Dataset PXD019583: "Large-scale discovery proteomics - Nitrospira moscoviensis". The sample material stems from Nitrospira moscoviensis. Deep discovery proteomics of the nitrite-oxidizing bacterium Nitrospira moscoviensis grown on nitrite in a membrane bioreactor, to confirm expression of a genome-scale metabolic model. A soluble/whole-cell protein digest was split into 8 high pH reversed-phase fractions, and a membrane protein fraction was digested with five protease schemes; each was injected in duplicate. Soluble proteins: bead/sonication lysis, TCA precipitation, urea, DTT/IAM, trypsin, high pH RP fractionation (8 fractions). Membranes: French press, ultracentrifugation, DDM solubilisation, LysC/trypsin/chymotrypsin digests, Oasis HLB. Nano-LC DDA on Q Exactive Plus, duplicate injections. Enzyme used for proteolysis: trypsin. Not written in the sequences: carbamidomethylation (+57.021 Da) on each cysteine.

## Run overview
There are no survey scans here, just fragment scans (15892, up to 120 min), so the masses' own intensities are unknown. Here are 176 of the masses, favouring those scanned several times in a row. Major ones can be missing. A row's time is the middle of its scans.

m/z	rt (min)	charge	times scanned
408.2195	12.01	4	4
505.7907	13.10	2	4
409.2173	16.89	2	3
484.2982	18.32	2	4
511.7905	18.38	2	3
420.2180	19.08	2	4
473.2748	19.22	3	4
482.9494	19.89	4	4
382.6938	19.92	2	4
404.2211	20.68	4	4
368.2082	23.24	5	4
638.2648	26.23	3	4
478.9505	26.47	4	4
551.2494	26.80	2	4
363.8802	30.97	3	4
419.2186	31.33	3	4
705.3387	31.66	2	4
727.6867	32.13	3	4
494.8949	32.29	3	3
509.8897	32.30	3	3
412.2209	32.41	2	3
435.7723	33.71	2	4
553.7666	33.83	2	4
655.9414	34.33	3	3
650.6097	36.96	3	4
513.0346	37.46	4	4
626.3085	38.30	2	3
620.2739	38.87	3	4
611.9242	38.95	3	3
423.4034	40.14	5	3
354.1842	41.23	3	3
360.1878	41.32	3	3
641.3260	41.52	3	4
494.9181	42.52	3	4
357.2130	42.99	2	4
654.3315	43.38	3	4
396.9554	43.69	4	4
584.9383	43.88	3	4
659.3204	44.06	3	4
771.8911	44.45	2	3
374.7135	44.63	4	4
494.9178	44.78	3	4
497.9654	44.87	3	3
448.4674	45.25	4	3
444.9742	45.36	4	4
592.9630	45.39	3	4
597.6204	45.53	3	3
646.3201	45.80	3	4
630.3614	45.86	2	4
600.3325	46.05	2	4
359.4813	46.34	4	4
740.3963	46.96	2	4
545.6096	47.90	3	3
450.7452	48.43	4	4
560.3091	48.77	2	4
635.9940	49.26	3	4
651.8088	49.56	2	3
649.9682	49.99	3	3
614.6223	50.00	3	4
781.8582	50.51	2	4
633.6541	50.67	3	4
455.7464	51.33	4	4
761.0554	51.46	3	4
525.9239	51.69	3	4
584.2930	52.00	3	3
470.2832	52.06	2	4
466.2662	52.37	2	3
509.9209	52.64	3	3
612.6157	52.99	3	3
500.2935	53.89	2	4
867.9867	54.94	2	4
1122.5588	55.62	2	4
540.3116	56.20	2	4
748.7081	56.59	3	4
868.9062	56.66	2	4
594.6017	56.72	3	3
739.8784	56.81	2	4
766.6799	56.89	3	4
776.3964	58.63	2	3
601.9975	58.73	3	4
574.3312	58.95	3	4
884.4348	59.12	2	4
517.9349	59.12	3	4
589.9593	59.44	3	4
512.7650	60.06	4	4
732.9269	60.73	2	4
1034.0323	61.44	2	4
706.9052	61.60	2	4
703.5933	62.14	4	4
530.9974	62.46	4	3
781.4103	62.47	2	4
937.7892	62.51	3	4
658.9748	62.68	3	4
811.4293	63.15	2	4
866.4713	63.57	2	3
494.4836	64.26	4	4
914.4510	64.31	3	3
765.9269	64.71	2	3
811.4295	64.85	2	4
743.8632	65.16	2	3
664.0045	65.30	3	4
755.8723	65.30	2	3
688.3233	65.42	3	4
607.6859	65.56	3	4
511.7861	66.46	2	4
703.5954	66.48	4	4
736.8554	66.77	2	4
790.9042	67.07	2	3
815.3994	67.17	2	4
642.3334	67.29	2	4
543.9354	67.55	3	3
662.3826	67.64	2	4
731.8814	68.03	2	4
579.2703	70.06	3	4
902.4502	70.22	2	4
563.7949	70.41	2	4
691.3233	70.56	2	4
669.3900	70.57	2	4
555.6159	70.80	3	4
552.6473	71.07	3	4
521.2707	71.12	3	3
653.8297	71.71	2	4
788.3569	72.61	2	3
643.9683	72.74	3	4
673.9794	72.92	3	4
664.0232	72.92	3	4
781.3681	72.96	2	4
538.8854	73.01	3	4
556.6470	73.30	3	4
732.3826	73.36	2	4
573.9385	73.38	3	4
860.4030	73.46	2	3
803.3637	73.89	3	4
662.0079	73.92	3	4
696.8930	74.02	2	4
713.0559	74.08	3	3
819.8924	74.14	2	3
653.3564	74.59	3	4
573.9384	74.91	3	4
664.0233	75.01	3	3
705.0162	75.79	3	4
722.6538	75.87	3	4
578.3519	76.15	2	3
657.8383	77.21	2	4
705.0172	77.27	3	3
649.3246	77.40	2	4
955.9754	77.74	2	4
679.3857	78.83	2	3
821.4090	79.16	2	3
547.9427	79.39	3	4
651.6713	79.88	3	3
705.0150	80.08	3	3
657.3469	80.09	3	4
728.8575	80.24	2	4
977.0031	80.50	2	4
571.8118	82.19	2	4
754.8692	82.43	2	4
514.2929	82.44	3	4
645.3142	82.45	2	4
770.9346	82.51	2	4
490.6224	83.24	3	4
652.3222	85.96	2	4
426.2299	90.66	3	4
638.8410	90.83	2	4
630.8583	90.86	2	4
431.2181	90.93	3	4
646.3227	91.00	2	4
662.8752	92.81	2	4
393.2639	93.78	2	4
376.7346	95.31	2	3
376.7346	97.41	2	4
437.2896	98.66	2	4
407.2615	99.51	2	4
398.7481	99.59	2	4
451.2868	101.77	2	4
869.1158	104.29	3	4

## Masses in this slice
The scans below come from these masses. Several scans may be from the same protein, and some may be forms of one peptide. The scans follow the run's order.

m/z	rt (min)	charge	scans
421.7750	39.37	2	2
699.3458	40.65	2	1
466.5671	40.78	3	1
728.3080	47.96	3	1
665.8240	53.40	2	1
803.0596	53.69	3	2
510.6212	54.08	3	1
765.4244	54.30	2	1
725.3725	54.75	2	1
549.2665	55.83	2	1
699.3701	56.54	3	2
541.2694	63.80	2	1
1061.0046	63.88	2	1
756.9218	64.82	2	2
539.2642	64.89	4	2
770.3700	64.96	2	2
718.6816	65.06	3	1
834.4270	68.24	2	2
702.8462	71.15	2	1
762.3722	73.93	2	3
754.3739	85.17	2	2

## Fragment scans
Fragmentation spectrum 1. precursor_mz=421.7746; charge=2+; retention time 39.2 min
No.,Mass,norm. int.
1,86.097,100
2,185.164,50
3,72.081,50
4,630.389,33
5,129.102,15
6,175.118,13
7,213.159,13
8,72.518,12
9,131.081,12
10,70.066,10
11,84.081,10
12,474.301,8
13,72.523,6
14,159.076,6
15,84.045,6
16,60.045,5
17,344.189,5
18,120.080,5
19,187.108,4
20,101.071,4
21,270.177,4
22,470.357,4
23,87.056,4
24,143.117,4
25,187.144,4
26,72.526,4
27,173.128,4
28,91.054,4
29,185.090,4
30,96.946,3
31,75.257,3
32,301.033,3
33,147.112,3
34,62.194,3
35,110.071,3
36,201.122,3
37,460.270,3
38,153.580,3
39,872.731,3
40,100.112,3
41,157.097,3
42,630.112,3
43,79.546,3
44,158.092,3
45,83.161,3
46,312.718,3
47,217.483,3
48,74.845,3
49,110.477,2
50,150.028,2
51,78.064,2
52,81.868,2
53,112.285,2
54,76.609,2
Possible sequences:
1) LVGVISVR (90%)
Source protein: CBS domain-containing protein (NITMOv2_1775, A0A0K2GB69)
Fragment annotation: imm S = 60.05, imm V = 72.08, imm L/I = 86.10, internal VG-CO = 129.10, internal VG = 157.10, y1-NH3 = 158.09, internal IS-CO = 173.13, y1 = 175.12, a2 = 185.16, internal SV = 187.11, internal IS = 201.12, b2 = 213.16, b3 = 270.18, y3-NH3 = 344.19, y4 = 474.30, y6 = 630.39

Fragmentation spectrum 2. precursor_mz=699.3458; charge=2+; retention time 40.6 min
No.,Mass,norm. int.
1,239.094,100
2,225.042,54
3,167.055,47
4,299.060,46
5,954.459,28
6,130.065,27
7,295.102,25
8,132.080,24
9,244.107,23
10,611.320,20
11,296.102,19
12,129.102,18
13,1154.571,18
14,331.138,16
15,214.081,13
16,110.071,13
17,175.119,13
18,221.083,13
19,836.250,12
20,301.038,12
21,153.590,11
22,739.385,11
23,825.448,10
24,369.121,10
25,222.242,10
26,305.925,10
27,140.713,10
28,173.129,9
Possible sequences:
1) GWSINTQGHLER (99%)
Source protein: Putative pterin-4-alpha-carbinolamine dehydratase (NITMOv2_0037, A0A0K2G692)
Fragment annotation: imm H = 110.07, y1 = 175.12, b2 = 244.11, b3 = 331.14, y5 = 611.32, y6 = 739.39, y8 = 954.46, y10 = 1154.57

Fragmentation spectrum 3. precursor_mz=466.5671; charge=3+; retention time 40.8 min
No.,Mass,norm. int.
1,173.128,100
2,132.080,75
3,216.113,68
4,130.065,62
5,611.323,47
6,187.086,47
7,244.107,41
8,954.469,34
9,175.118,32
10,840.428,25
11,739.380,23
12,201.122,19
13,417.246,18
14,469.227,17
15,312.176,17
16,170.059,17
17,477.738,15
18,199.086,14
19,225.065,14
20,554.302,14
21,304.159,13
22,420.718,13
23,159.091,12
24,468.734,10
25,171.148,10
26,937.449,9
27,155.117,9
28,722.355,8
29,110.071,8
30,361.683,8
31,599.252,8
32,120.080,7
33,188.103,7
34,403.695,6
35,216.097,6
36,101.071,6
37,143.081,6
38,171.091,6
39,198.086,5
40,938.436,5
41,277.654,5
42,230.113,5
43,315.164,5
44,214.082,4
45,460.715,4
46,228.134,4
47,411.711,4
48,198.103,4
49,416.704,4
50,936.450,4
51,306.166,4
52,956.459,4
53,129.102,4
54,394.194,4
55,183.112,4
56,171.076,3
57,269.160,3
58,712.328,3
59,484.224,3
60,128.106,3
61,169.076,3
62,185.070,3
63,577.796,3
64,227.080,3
Same neutral mass as scan 2, in a different charge state and at about the same time. Shared peaks include that scan's b2, y1, y5, y6 and y8.
Possible sequences:
1) GWSINTQGHLER (98%)
Source protein: Putative pterin-4-alpha-carbinolamine dehydratase (NITMOv2_0037, A0A0K2G692)
Fragment annotation: imm Q = 101.07, imm H = 110.07, imm W = 159.09, internal SI-CO = 173.13, y1 = 175.12, internal SI-H2O = 183.11, internal NT-CO = 188.10, internal NT-H2O = 198.09, internal SI = 201.12, internal NT = 216.10, a2 = 216.11, internal IN = 228.13, internal TQ = 230.11, b2 = 244.11, y4^2 = 277.65, y2 = 304.16, y5^2 = 306.17, internal SIN = 315.16, y6-NH3^2 = 361.68, y7-H2O^2 = 411.71, y3 = 417.25, y7^2 = 420.72, y8-H2O^2 = 468.73, y8-NH3^2 = 469.23, y8^2 = 477.74, y4 = 554.30, y10^2 = 577.80, y5 = 611.32, y6-NH3 = 722.36, y6 = 739.38, y7 = 840.43, y8-NH3 = 937.45, y8 = 954.47

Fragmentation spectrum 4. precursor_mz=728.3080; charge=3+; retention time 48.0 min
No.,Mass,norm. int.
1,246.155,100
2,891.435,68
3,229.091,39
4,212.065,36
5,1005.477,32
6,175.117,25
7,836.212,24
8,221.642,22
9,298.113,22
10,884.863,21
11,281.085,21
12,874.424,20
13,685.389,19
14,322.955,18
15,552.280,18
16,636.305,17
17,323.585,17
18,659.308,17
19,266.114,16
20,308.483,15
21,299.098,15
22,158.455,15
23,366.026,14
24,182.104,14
Possible sequences:
1) NNSVSCAFCHNPGTGFADAR via the M+1 peak (90%)
Source protein: Methylamine utilization protein MauG (ccA1, A0A0K2G8U7)
Fragment annotation: y1 = 175.12, b2-NH3 = 212.07, b2 = 229.09, y2 = 246.16, b3-H2O = 298.11, b3-NH3 = 299.10, y6 = 636.31, y9 = 891.44, y10 = 1005.48

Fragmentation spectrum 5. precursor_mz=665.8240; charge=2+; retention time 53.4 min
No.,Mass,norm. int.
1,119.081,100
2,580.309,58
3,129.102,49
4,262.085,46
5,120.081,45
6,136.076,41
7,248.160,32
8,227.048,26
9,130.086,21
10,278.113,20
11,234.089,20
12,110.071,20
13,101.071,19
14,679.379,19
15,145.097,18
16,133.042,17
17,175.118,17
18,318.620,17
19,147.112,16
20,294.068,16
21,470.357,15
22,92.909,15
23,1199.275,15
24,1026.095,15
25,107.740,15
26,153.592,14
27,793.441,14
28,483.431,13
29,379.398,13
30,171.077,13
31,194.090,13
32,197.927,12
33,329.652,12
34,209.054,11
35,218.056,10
Possible sequences:
1) TCYNLVGFQTK (99%)
Source protein: Methylenetetrahydrofolate--tRNA-(uracil-5-)-methyltransferase TrmFO (trmFO, A0A0K2G6Q1)
Fragment annotation: imm Q = 101.07, imm F = 120.08, y1-H2O = 129.10, y1-NH3 = 130.09, imm C(cam) = 133.04, imm Y = 136.08, y1 = 147.11, a2 = 234.09, y2 = 248.16, b2 = 262.09, y5 = 580.31, y6 = 679.38

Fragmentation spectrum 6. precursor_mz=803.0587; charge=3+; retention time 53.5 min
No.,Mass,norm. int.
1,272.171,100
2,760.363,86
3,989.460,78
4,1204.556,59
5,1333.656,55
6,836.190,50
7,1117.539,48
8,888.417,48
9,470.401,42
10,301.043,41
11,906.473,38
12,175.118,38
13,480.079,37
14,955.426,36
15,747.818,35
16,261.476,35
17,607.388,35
Possible sequences:
1) TGKGTVSTDSGVLSQTQYSFSTR (90%)
Source protein: Osmotically inducible, stress-inducible membrane protein (osmC, A0A0K2GCW1)
Fragment annotation: y1 = 175.12, y6 = 760.36, y7 = 888.42, y8 = 989.46, y9 = 1117.54, y10 = 1204.56

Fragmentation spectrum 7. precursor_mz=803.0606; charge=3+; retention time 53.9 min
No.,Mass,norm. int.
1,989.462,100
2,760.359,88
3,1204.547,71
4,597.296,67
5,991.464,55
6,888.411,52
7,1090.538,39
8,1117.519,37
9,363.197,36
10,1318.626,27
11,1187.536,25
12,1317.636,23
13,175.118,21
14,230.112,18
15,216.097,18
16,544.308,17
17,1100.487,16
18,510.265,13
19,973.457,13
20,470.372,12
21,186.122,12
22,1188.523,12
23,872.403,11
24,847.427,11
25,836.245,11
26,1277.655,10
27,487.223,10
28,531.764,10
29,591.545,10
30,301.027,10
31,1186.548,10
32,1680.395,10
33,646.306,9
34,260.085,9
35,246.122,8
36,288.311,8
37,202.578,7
Same precursor as scan 6 and at about the same time. Shared peaks include scan 6's y1, y6, y7, y8, y9 and y10.
Possible sequences:
1) TGKGTVSTDSGVLSQTQYSFSTR (99%)
Source protein: Osmotically inducible, stress-inducible membrane protein (osmC, A0A0K2GCW1)
Fragment annotation: y1 = 175.12, internal GK = 186.12, internal SQ = 216.10, internal QT = 230.11, internal DSG = 260.09, y3 = 363.20, y4 = 510.27, b6 = 544.31, y5 = 597.30, y6 = 760.36, y7 = 888.41, b11-H2O = 973.46, y8 = 989.46, b11 = 991.46, b12 = 1090.54, y9-NH3 = 1100.49, y9 = 1117.52, y10-H2O = 1186.55, y10-NH3 = 1187.54, y10 = 1204.55, y11 = 1317.64

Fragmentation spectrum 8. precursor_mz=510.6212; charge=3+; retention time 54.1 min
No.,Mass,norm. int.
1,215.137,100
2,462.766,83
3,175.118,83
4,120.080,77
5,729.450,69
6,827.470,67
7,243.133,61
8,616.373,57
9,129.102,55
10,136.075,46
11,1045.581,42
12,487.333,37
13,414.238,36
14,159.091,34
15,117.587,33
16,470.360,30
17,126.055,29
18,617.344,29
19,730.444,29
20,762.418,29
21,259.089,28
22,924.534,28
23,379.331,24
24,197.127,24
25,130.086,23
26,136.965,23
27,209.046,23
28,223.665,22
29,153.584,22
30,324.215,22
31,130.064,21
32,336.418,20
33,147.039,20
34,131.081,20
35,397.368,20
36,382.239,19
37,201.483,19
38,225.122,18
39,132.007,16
Possible sequences:
1) IEELSTQLEALKR (99%)
Source protein: Outer membrane lipoprotein BamD-like domain-containing protein (NITMOv2_2231, A0A0K2GDF4)
Fragment annotation: y1 = 175.12, a2 = 215.14, b2-H2O = 225.12, b2 = 243.13, y4 = 487.33, y5 = 616.37, y6 = 729.45, y9 = 1045.58

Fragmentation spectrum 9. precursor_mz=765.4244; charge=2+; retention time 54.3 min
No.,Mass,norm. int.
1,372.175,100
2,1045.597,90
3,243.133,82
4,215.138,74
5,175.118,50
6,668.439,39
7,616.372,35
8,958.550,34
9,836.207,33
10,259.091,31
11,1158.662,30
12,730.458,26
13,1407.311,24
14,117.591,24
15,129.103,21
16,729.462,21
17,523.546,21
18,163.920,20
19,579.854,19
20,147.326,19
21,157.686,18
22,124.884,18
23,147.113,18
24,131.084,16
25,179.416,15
Same neutral mass as scan 8, at another charge and at about the same time. Shared peaks include that scan's b2, y1, y5, y6 and y9.
Possible sequences:
1) IEELSTQLEALKR (99%)
Source protein: Outer membrane lipoprotein BamD-like domain-containing protein (NITMOv2_2231, A0A0K2GDF4)
Fragment annotation: y1 = 175.12, a2 = 215.14, b2 = 243.13, internal EE = 259.09, b3 = 372.18, y10^2 = 579.85, y5 = 616.37, y6 = 729.46, y8 = 958.55, y9 = 1045.60, y10 = 1158.66

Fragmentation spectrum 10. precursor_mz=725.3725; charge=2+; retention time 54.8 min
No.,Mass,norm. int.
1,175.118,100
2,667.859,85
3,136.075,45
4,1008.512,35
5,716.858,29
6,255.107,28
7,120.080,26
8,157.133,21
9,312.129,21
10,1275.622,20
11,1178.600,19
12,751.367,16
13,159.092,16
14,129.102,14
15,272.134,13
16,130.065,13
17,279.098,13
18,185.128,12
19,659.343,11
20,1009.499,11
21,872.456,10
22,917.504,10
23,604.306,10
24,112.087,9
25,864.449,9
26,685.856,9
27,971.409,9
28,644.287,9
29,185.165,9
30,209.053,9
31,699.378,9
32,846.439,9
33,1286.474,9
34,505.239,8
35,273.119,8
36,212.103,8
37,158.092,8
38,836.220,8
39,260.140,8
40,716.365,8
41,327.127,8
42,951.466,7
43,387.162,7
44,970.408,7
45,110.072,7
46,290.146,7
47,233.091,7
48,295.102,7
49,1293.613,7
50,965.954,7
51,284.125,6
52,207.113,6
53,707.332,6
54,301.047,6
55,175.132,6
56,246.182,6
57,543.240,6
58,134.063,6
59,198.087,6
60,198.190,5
Possible sequences:
1) DRGIGSLFVTNDR (99%)
Source protein: CBS domain-containing protein (NITMOv2_1775, A0A0K2GB69)
Fragment annotation: imm R-NH3 = 112.09, imm F = 120.08, y1-NH3 = 158.09, y1 = 175.12, b2-NH3 = 255.11, b2 = 272.13, y2-NH3 = 273.12, y2 = 290.15, b3-NH3 = 312.13, y3-NH3 = 387.16, y4 = 505.24, y5 = 604.31, y12-NH3^2 = 659.34, y12^2 = 667.86, b7 = 699.38, precursor-H2O^2 = 716.37, precursor-NH3^2 = 716.86, y6 = 751.37, b8 = 846.44, y7 = 864.45, y8 = 951.47, y9 = 1008.51, y11 = 1178.60, b12 = 1275.62

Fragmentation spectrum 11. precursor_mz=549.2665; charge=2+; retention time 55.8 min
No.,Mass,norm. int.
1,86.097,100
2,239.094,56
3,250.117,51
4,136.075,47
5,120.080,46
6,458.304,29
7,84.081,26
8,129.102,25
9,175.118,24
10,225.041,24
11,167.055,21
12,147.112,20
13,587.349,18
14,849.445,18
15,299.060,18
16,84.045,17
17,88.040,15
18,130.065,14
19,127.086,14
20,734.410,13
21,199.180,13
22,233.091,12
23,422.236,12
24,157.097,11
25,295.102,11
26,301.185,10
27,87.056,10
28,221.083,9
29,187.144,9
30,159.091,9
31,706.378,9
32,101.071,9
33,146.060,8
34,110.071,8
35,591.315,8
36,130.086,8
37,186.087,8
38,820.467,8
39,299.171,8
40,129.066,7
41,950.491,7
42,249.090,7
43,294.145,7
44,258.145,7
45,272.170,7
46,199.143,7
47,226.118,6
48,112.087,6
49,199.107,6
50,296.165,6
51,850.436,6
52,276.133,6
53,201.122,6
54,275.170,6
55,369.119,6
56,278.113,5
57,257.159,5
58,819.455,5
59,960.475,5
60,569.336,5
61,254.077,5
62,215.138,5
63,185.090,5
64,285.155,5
Possible sequences:
1) M(ox)TDFEGLIR (99%)
Source protein: Nucleotidyltransferase (NITMOv2_2522, A0A0K2GDB0)
Fragment annotation: imm E-H2O = 84.05, imm L/I = 86.10, imm D = 88.04, imm R-NH3 = 112.09, imm F = 120.08, y1 = 175.12, b2-CH4SO = 185.09, b2 = 249.09, y4 = 458.30, y5-H2O = 569.34, y5 = 587.35, y6 = 734.41, y7 = 849.45, y8 = 950.49

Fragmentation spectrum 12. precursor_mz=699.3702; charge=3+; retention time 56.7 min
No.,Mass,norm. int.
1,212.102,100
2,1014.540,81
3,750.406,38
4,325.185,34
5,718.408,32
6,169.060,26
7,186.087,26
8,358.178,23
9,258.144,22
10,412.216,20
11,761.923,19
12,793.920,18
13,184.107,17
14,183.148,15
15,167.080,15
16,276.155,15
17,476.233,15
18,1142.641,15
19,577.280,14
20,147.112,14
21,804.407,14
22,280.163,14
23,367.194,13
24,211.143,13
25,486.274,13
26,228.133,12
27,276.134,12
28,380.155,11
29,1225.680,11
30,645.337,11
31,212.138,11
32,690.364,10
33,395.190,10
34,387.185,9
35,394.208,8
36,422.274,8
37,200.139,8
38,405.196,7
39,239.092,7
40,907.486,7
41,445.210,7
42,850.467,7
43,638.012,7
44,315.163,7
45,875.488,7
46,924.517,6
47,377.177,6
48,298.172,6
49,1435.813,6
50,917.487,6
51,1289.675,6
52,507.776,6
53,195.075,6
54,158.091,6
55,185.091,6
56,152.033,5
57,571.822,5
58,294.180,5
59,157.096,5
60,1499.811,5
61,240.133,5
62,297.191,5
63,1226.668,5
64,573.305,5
Possible sequences:
1) ANPNLSPLM(ox)KPLNLTAEEK (99%)
Source protein: Methylamine utilization protein MauG (ccA1, A0A0K2G8U7)
Fragment annotation: y1 = 147.11, internal SP-CO = 157.10, a2 = 158.09, internal SP-H2O = 167.08, b2-NH3 = 169.06, internal PL-CO = 183.15, internal NP-CO = 184.11, internal SP = 185.09, b2 = 186.09, internal NL-CO = 200.14, internal PL = 211.14, internal NP = 212.10, internal NL = 228.13, y2-H2O = 258.14, internal M(ox)K = 276.13, y2 = 276.16, internal LSP-H2O = 280.16, internal LSP = 298.17, internal NLS = 315.16, internal PNL = 325.19, internal PLM(ox) = 358.18, b4-NH3 = 380.16, y3-H2O = 387.19, y3 = 405.20, internal PNLS = 412.22, internal SPLM(ox) = 445.21, y4 = 476.23, internal PLM(ox)K = 486.27, y9^2 = 507.78, y10^2 = 571.82, y5 = 577.28, y11^2 = 645.34, y6 = 690.36, y13-CH4SO^2 = 718.41, y13^2 = 750.41, y14-CH4SO^2 = 761.92, y14^2 = 793.92, y7 = 804.41, y15^2 = 850.47, y16-CH4SO^2 = 875.49, y16^2 = 907.49, y8 = 917.49, y9 = 1014.54, y10 = 1142.64, y11-CH4SO = 1225.68, y11 = 1289.68, y13-CH4SO = 1435.81, y13 = 1499.81

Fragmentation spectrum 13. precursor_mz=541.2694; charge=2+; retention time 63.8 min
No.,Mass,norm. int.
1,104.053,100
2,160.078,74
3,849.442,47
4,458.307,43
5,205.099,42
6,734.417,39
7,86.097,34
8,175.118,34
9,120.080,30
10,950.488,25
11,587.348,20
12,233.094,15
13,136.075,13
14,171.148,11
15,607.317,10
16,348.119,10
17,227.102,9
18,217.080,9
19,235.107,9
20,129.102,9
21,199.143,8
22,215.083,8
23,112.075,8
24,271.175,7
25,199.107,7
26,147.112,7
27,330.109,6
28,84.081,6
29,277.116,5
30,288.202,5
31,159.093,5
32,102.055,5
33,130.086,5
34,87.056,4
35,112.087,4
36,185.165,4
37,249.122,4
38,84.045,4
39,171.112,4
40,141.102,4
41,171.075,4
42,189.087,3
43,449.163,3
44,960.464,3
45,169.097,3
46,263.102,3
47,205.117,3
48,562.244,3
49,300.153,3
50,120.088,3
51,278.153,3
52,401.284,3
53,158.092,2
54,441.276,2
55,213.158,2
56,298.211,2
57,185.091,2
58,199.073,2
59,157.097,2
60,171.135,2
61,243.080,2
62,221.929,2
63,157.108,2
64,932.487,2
Against scan 11, the neutral mass is about 15.99 Da lighter. Recurring here: that scan's y1, y4, y5, y6, y7 and y8. Moved by the same mass: that scan's b2 to 233.09.
Possible sequences:
1) MTDFEGLIR (99%)
Source protein: Nucleotidyltransferase (NITMOv2_2522, A0A0K2GDB0)
Fragment annotation: imm E-H2O = 84.05, imm L/I = 86.10, imm E = 102.06, imm M = 104.05, imm R-NH3 = 112.09, imm F = 120.08, y1-H2O = 157.11, y1-NH3 = 158.09, internal GL = 171.11, y1 = 175.12, internal TD-CO = 189.09, a2 = 205.10, b2-H2O = 215.08, internal TD = 217.08, b2 = 233.09, internal DF-CO = 235.11, internal FE-CO = 249.12, internal DF = 263.10, y2-NH3 = 271.18, internal FE = 277.12, y2 = 288.20, internal EGL = 300.15, b3-H2O = 330.11, b3 = 348.12, y3 = 401.28, y4-NH3 = 441.28, internal DFEG = 449.16, y4 = 458.31, y5 = 587.35, y6 = 734.42, y7 = 849.44, y8-H2O = 932.49, y8 = 950.49

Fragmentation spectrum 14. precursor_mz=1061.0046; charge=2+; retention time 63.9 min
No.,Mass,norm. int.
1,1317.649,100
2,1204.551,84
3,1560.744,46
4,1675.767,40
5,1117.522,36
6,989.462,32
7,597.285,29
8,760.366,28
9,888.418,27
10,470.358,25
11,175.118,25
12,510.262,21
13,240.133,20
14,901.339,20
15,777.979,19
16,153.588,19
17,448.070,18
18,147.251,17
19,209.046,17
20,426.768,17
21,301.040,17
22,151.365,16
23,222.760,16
Against scan 6, this peptide measures about 286.16 Da lighter. Recurring here: that scan's y1, y6, y7, y8, y9 and y10.
Possible sequences:
1) GTVSTDSGVLSQTQYSFSTR (99%)
Source protein: Osmotically inducible, stress-inducible membrane protein (osmC, A0A0K2GCW1)
Fragment annotation: y1 = 175.12, b3-H2O = 240.13, y4 = 510.26, y5 = 597.29, y6 = 760.37, y7 = 888.42, y8 = 989.46, y9 = 1117.52, y10 = 1204.55, y11 = 1317.65, y14 = 1560.74, y15 = 1675.77

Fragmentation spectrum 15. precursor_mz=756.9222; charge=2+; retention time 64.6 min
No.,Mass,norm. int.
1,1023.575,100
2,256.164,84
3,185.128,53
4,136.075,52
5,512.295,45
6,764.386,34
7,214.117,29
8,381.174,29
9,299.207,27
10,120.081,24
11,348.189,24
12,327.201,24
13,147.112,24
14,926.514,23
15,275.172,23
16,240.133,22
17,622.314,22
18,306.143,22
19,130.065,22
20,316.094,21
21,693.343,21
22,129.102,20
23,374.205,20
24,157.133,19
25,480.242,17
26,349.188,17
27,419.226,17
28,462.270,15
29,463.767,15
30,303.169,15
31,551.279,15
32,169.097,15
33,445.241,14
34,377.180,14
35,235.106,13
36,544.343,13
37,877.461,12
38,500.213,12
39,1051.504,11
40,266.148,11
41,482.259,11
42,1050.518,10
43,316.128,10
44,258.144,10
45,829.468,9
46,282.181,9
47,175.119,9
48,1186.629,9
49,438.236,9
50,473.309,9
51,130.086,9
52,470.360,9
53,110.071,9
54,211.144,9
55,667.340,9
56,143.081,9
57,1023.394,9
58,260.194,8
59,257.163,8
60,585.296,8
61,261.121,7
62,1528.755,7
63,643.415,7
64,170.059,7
Possible sequences:
1) LAAAYPPADVAAAALK (99%)
Source protein: DEAD-box ATP-dependent RNA helicase RhpA (deaD, A0A0K2GCU7)
Fragment annotation: y1-H2O = 129.10, y1-NH3 = 130.09, imm Y = 136.08, internal AA = 143.08, y1 = 147.11, a2 = 157.13, internal PA = 169.10, b2 = 185.13, internal AAA = 214.12, internal AY = 235.11, b3 = 256.16, y2 = 260.19, internal YP = 261.12, internal PPA = 266.15, a4 = 299.21, internal AAY = 306.14, b4 = 327.20, internal AAAY = 377.18, internal PPAD = 381.17, y10^2 = 463.77, y5 = 473.31, internal PPADV = 480.24, y11^2 = 512.30, y6 = 544.34, internal PPADVA = 551.28, y7 = 643.42, y9 = 829.47, y10 = 926.51, y11 = 1023.58, y12 = 1186.63

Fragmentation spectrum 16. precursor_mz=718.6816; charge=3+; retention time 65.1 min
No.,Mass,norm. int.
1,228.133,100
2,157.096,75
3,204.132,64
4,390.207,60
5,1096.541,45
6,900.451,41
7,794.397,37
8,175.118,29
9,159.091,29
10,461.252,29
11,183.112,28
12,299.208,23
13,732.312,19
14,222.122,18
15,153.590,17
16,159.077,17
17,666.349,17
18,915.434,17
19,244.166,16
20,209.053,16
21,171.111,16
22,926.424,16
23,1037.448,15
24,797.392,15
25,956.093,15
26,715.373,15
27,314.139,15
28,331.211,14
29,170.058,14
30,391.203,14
Possible sequences:
1) VGAVAEAEGHHPDFYLAWGK (90%)
Source protein: Putative pterin-4-alpha-carbinolamine dehydratase (NITMOv2_0037, A0A0K2G692)
Fragment annotation: b2 = 157.10, imm W = 159.09, internal AV = 171.11, y2 = 204.13, b3 = 228.13, y3 = 390.21, y4 = 461.25, y9 = 1096.54

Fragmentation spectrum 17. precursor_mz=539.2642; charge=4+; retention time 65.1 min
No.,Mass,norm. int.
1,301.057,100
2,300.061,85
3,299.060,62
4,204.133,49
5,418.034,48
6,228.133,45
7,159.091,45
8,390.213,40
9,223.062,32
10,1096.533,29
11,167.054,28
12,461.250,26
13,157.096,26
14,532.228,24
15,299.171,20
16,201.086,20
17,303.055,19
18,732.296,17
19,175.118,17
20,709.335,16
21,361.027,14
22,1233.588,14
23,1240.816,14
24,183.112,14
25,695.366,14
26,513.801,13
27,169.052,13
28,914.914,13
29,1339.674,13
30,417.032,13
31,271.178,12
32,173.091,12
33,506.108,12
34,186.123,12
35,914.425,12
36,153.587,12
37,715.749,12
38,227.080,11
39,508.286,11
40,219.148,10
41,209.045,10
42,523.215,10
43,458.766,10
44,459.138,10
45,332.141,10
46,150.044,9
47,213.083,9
Same neutral mass as scan 16, in a different charge state and at about the same time. Recurring here: that scan's b2, b3, y2, y3, y4 and y9.
Possible sequences:
1) VGAVAEAEGHHPDFYLAWGK (90%)
Source protein: Putative pterin-4-alpha-carbinolamine dehydratase (NITMOv2_0037, A0A0K2G692)
Fragment annotation: b2 = 157.10, imm W = 159.09, y2-H2O = 186.12, y2 = 204.13, b3 = 228.13, internal GAVA = 299.17, y3 = 390.21, y4 = 461.25, internal PDFY = 523.22, b14^2 = 709.34, y16^2 = 914.43, y9 = 1096.53, y10 = 1233.59

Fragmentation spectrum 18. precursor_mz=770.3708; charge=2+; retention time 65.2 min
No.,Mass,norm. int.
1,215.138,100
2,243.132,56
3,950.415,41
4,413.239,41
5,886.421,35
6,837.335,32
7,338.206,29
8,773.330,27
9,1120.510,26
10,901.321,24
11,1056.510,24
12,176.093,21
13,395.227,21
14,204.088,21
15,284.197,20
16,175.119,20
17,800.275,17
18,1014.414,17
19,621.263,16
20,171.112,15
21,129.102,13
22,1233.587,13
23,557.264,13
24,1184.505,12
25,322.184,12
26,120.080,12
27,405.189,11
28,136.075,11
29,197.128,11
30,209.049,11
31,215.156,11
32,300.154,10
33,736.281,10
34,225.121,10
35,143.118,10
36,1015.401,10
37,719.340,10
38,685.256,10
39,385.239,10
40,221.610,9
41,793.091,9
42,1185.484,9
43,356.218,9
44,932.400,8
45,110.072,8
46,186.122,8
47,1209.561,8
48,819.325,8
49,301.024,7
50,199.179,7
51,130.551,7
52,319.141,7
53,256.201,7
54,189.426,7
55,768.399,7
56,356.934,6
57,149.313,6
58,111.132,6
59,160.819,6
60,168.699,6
Possible sequences:
1) EIIGILTDTDM(ox)M(ox)R (99%)
Source protein: CBS domain-containing protein (NITMOv2_1775, A0A0K2GB69)
Fragment annotation: y1 = 175.12, a2 = 215.14, b2-H2O = 225.12, b2 = 243.13, internal IIG = 284.20, b3-H2O = 338.21, b3 = 356.22, a4 = 385.24, b4-H2O = 395.23, y3-CH4SO = 405.19, b4 = 413.24, y5-CH4SO = 621.26, y5 = 685.26, y6 = 800.28, y7-CH4SO = 837.34, y7 = 901.32, y8-CH4SO = 950.42, y8 = 1014.41, y10 = 1184.51

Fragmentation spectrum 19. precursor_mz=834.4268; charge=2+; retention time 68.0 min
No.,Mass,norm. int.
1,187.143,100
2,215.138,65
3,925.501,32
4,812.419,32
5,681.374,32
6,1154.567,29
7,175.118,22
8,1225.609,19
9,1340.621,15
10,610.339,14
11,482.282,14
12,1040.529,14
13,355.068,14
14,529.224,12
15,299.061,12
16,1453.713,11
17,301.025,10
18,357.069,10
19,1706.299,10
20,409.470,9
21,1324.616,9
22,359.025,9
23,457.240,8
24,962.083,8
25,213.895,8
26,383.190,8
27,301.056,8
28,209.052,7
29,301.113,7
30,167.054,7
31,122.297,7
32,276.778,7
Possible sequences:
1) TLLDANDLMAQAHVR (99%)
Source protein: CBS domain-containing protein (NITMOv2_1775, A0A0K2GB69)
Fragment annotation: y1 = 175.12, a2 = 187.14, b2 = 215.14, internal DAN = 301.11, y4 = 482.28, y5 = 610.34, y6 = 681.37, y7 = 812.42, y8 = 925.50, y9 = 1040.53, y10 = 1154.57, y11 = 1225.61, y12 = 1340.62, y13 = 1453.71

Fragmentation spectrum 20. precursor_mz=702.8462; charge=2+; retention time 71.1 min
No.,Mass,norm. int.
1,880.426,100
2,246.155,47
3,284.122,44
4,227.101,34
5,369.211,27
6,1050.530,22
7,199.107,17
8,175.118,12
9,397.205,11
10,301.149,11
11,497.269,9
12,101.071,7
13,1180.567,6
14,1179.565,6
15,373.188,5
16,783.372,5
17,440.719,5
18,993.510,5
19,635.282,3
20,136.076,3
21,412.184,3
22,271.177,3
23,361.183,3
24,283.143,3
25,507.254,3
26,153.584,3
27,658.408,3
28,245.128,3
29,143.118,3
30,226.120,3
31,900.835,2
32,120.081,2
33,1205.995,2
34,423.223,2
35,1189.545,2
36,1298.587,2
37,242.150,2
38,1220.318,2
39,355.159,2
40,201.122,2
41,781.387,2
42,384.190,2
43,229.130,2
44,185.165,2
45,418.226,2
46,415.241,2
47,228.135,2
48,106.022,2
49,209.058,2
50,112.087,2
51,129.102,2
Possible sequences:
1) GAPEGLPFQFDAR (99%)
Source protein: Nucleotidyltransferase (NITMOv2_2522, A0A0K2GDB0)
Fragment annotation: a2 = 101.07, imm R-NH3 = 112.09, imm F = 120.08, y1 = 175.12, internal PE-CO = 199.11, b3 = 226.12, internal PE = 227.10, y2-NH3 = 229.13, internal PF = 245.13, y2 = 246.16, internal PEG = 284.12, b4 = 355.16, y3 = 361.18, internal PFQ = 373.19, internal PEGL = 397.21, b5 = 412.18, y7^2 = 440.72, y8^2 = 497.27, b6-H2O = 507.25, internal PFQFD = 635.28, y6 = 783.37, y7 = 880.43, y8 = 993.51, y9 = 1050.53, y10 = 1179.57, y10 13C = 1180.57

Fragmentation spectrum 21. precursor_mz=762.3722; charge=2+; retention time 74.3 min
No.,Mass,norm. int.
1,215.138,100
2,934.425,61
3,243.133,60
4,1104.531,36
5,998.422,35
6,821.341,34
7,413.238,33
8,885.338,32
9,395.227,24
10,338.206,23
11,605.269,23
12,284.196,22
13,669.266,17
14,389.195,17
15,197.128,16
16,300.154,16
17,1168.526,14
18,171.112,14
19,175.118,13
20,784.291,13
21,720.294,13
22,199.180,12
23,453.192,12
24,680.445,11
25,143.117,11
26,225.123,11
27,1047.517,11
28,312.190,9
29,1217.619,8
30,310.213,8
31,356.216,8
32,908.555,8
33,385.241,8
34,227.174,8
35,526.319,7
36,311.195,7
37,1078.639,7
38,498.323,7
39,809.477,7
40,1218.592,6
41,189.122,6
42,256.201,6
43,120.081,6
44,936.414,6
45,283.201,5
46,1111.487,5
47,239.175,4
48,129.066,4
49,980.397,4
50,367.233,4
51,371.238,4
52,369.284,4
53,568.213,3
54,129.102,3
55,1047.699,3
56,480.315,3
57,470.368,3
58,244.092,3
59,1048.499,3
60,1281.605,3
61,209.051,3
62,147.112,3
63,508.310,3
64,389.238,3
Relative to scan 18, the neutral mass is about 16.00 Da lighter. Shared peaks include scan 18's b2, b3, b4 and y1. Moved by the same mass: that scan's y5 to 669.27, y6 to 784.29, y7 to 885.34, y8 to 998.42, y10 to 1168.53.
Possible sequences:
1) EIIGILTDTDM(ox)MR (55%)
2) EIIGILTDTDMM(ox)R (45%)
Positional isomers that this scan does not fully resolve.
Source protein: CBS domain-containing protein (NITMOv2_1775, A0A0K2GB69)
Fragment annotation under the best match: internal IG-CO = 143.12, internal IG = 171.11, y1 = 175.12, internal II-CO = 199.18, a2 = 215.14, b2-H2O = 225.12, internal II = 227.17, b2 = 243.13, internal IIG = 284.20, b3-H2O = 338.21, b3 = 356.22, a4 = 385.24, y3-CH4SO = 389.20, b4-H2O = 395.23, b4 = 413.24, y3 = 453.19, a5 = 498.32, b5-H2O = 508.31, b5 = 526.32, y4 = 568.21, y5-CH4SO = 605.27, y5 = 669.27, y6-CH4SO = 720.29, y6 = 784.29, y7-CH4SO = 821.34, y7 = 885.34, y8-CH4SO = 934.43, y8 = 998.42, y10-CH4SO = 1104.53, y10 = 1168.53, y11-CH4SO = 1217.62, b11 = 1218.59, y11 = 1281.61

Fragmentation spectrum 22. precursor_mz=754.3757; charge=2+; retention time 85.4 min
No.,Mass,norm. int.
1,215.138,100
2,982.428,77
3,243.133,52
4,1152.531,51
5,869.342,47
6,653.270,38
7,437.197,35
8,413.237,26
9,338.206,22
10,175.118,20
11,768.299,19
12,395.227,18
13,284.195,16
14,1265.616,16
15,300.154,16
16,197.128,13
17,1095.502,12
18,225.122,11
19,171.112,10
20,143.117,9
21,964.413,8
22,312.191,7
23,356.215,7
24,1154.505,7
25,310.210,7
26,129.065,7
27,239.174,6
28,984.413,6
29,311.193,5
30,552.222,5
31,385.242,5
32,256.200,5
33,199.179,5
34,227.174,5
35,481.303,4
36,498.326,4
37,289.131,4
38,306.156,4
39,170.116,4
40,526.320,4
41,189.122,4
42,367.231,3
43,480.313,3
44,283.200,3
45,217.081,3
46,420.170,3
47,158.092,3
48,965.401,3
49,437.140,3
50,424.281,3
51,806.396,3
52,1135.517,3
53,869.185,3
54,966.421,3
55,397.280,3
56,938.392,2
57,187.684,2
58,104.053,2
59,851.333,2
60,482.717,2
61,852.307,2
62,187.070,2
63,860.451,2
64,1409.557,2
Against scan 18, this peptide measures about 31.99 Da lighter. Recurring here: that scan's b2, b3, b4 and y1. Moved by the same mass: that scan's y5 to 653.27, y6 to 768.30, y7 to 869.34, y8 to 982.43, y10 to 1152.53.
Possible sequences:
1) EIIGILTDTDMMR (99%)
Source protein: CBS domain-containing protein (NITMOv2_1775, A0A0K2GB69)
Fragment annotation: imm M = 104.05, internal IG-CO = 143.12, y1-NH3 = 158.09, internal IG = 171.11, y1 = 175.12, internal II-CO = 199.18, a2 = 215.14, internal TD = 217.08, b2-H2O = 225.12, internal II = 227.17, b2 = 243.13, internal IIG = 284.20, y2-NH3 = 289.13, y2 = 306.16, b3-H2O = 338.21, b3 = 356.22, a4 = 385.24, b4-H2O = 395.23, internal IIGI = 397.28, b4 = 413.24, y3-NH3 = 420.17, y3 = 437.20, y8-H2O^2 = 482.72, a5 = 498.33, b5 = 526.32, y4 = 552.22, y5 = 653.27, y6 = 768.30, y7-H2O = 851.33, y7 = 869.34, y8-H2O = 964.41, y8-NH3 = 965.40, y8 = 982.43, y9 = 1095.50, y10 = 1152.53, y11 = 1265.62

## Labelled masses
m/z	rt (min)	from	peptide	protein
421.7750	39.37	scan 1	LVGVISVR	CBS domain-containing protein (A0A0K2GB69)
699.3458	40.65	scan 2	GWSINTQGHLER	Putative pterin-4-alpha-carbinolamine dehydratase (A0A0K2G692)
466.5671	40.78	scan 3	GWSINTQGHLER	Putative pterin-4-alpha-carbinolamine dehydratase (A0A0K2G692)
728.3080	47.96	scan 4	NNSVSCAFCHNPGTGFADAR via the M+1 peak	ccA1
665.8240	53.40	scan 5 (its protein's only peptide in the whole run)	TCYNLVGFQTK	trmFO (rests on one peptide)
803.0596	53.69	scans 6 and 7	TGKGTVSTDSGVLSQTQYSFSTR	osmC
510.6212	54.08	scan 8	IEELSTQLEALKR	Outer membrane lipoprotein BamD-like domain-containing protein (A0A0K2GDF4)
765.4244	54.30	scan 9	IEELSTQLEALKR	Outer membrane lipoprotein BamD-like domain-containing protein (A0A0K2GDF4)
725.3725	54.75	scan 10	DRGIGSLFVTNDR	CBS domain-containing protein (A0A0K2GB69)
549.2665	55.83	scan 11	M(ox)TDFEGLIR	Nucleotidyltransferase (A0A0K2GDB0)
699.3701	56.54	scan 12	ANPNLSPLM(ox)KPLNLTAEEK	ccA1
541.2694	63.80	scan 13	MTDFEGLIR	Nucleotidyltransferase (A0A0K2GDB0)
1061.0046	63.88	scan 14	GTVSTDSGVLSQTQYSFSTR	osmC
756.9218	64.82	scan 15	LAAAYPPADVAAAALK	deaD
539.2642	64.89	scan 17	VGAVAEAEGHHPDFYLAWGK	Putative pterin-4-alpha-carbinolamine dehydratase (A0A0K2G692)
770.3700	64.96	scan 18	EIIGILTDTDM(ox)M(ox)R	CBS domain-containing protein (A0A0K2GB69)
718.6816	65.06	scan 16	VGAVAEAEGHHPDFYLAWGK	Putative pterin-4-alpha-carbinolamine dehydratase (A0A0K2G692)
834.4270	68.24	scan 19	TLLDANDLMAQAHVR	CBS domain-containing protein (A0A0K2GB69)
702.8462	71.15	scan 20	GAPEGLPFQFDAR	Nucleotidyltransferase (A0A0K2GDB0)
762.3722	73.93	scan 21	EIIGILTDTDM(ox)MR (site uncertain)	CBS domain-containing protein (A0A0K2GB69)
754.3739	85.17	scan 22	EIIGILTDTDMMR	CBS domain-containing protein (A0A0K2GB69)

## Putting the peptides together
- Scans 1, 10, 18, 19, 21 and 22: 4 peptides of CBS domain-containing protein (NITMOv2_1775, A0A0K2GB69). These scans cover residues 32-57, 87-101 and 111-118 of its 130 residues.
- Scans 2, 3, 16 and 17: 2 peptides of Putative pterin-4-alpha-carbinolamine dehydratase (NITMOv2_0037, A0A0K2G692). These scans cover residues 33-44 and 61-80 of its 116 residues.
- Scans 4 and 12: 2 peptides of Methylamine utilization protein MauG (ccA1, A0A0K2G8U7). These scans cover residues 60-79 and 289-307 of its 331 residues.
- Scans 6, 7 and 14: 2 peptides of Osmotically inducible, stress-inducible membrane protein (osmC, A0A0K2GCW1). These scans cover residues 15-37 of its 141 residues.
- Scans 11, 13 and 20: 2 peptides of Nucleotidyltransferase (NITMOv2_2522, A0A0K2GDB0). These scans cover residues 1-9 and 65-77 of its 163 residues.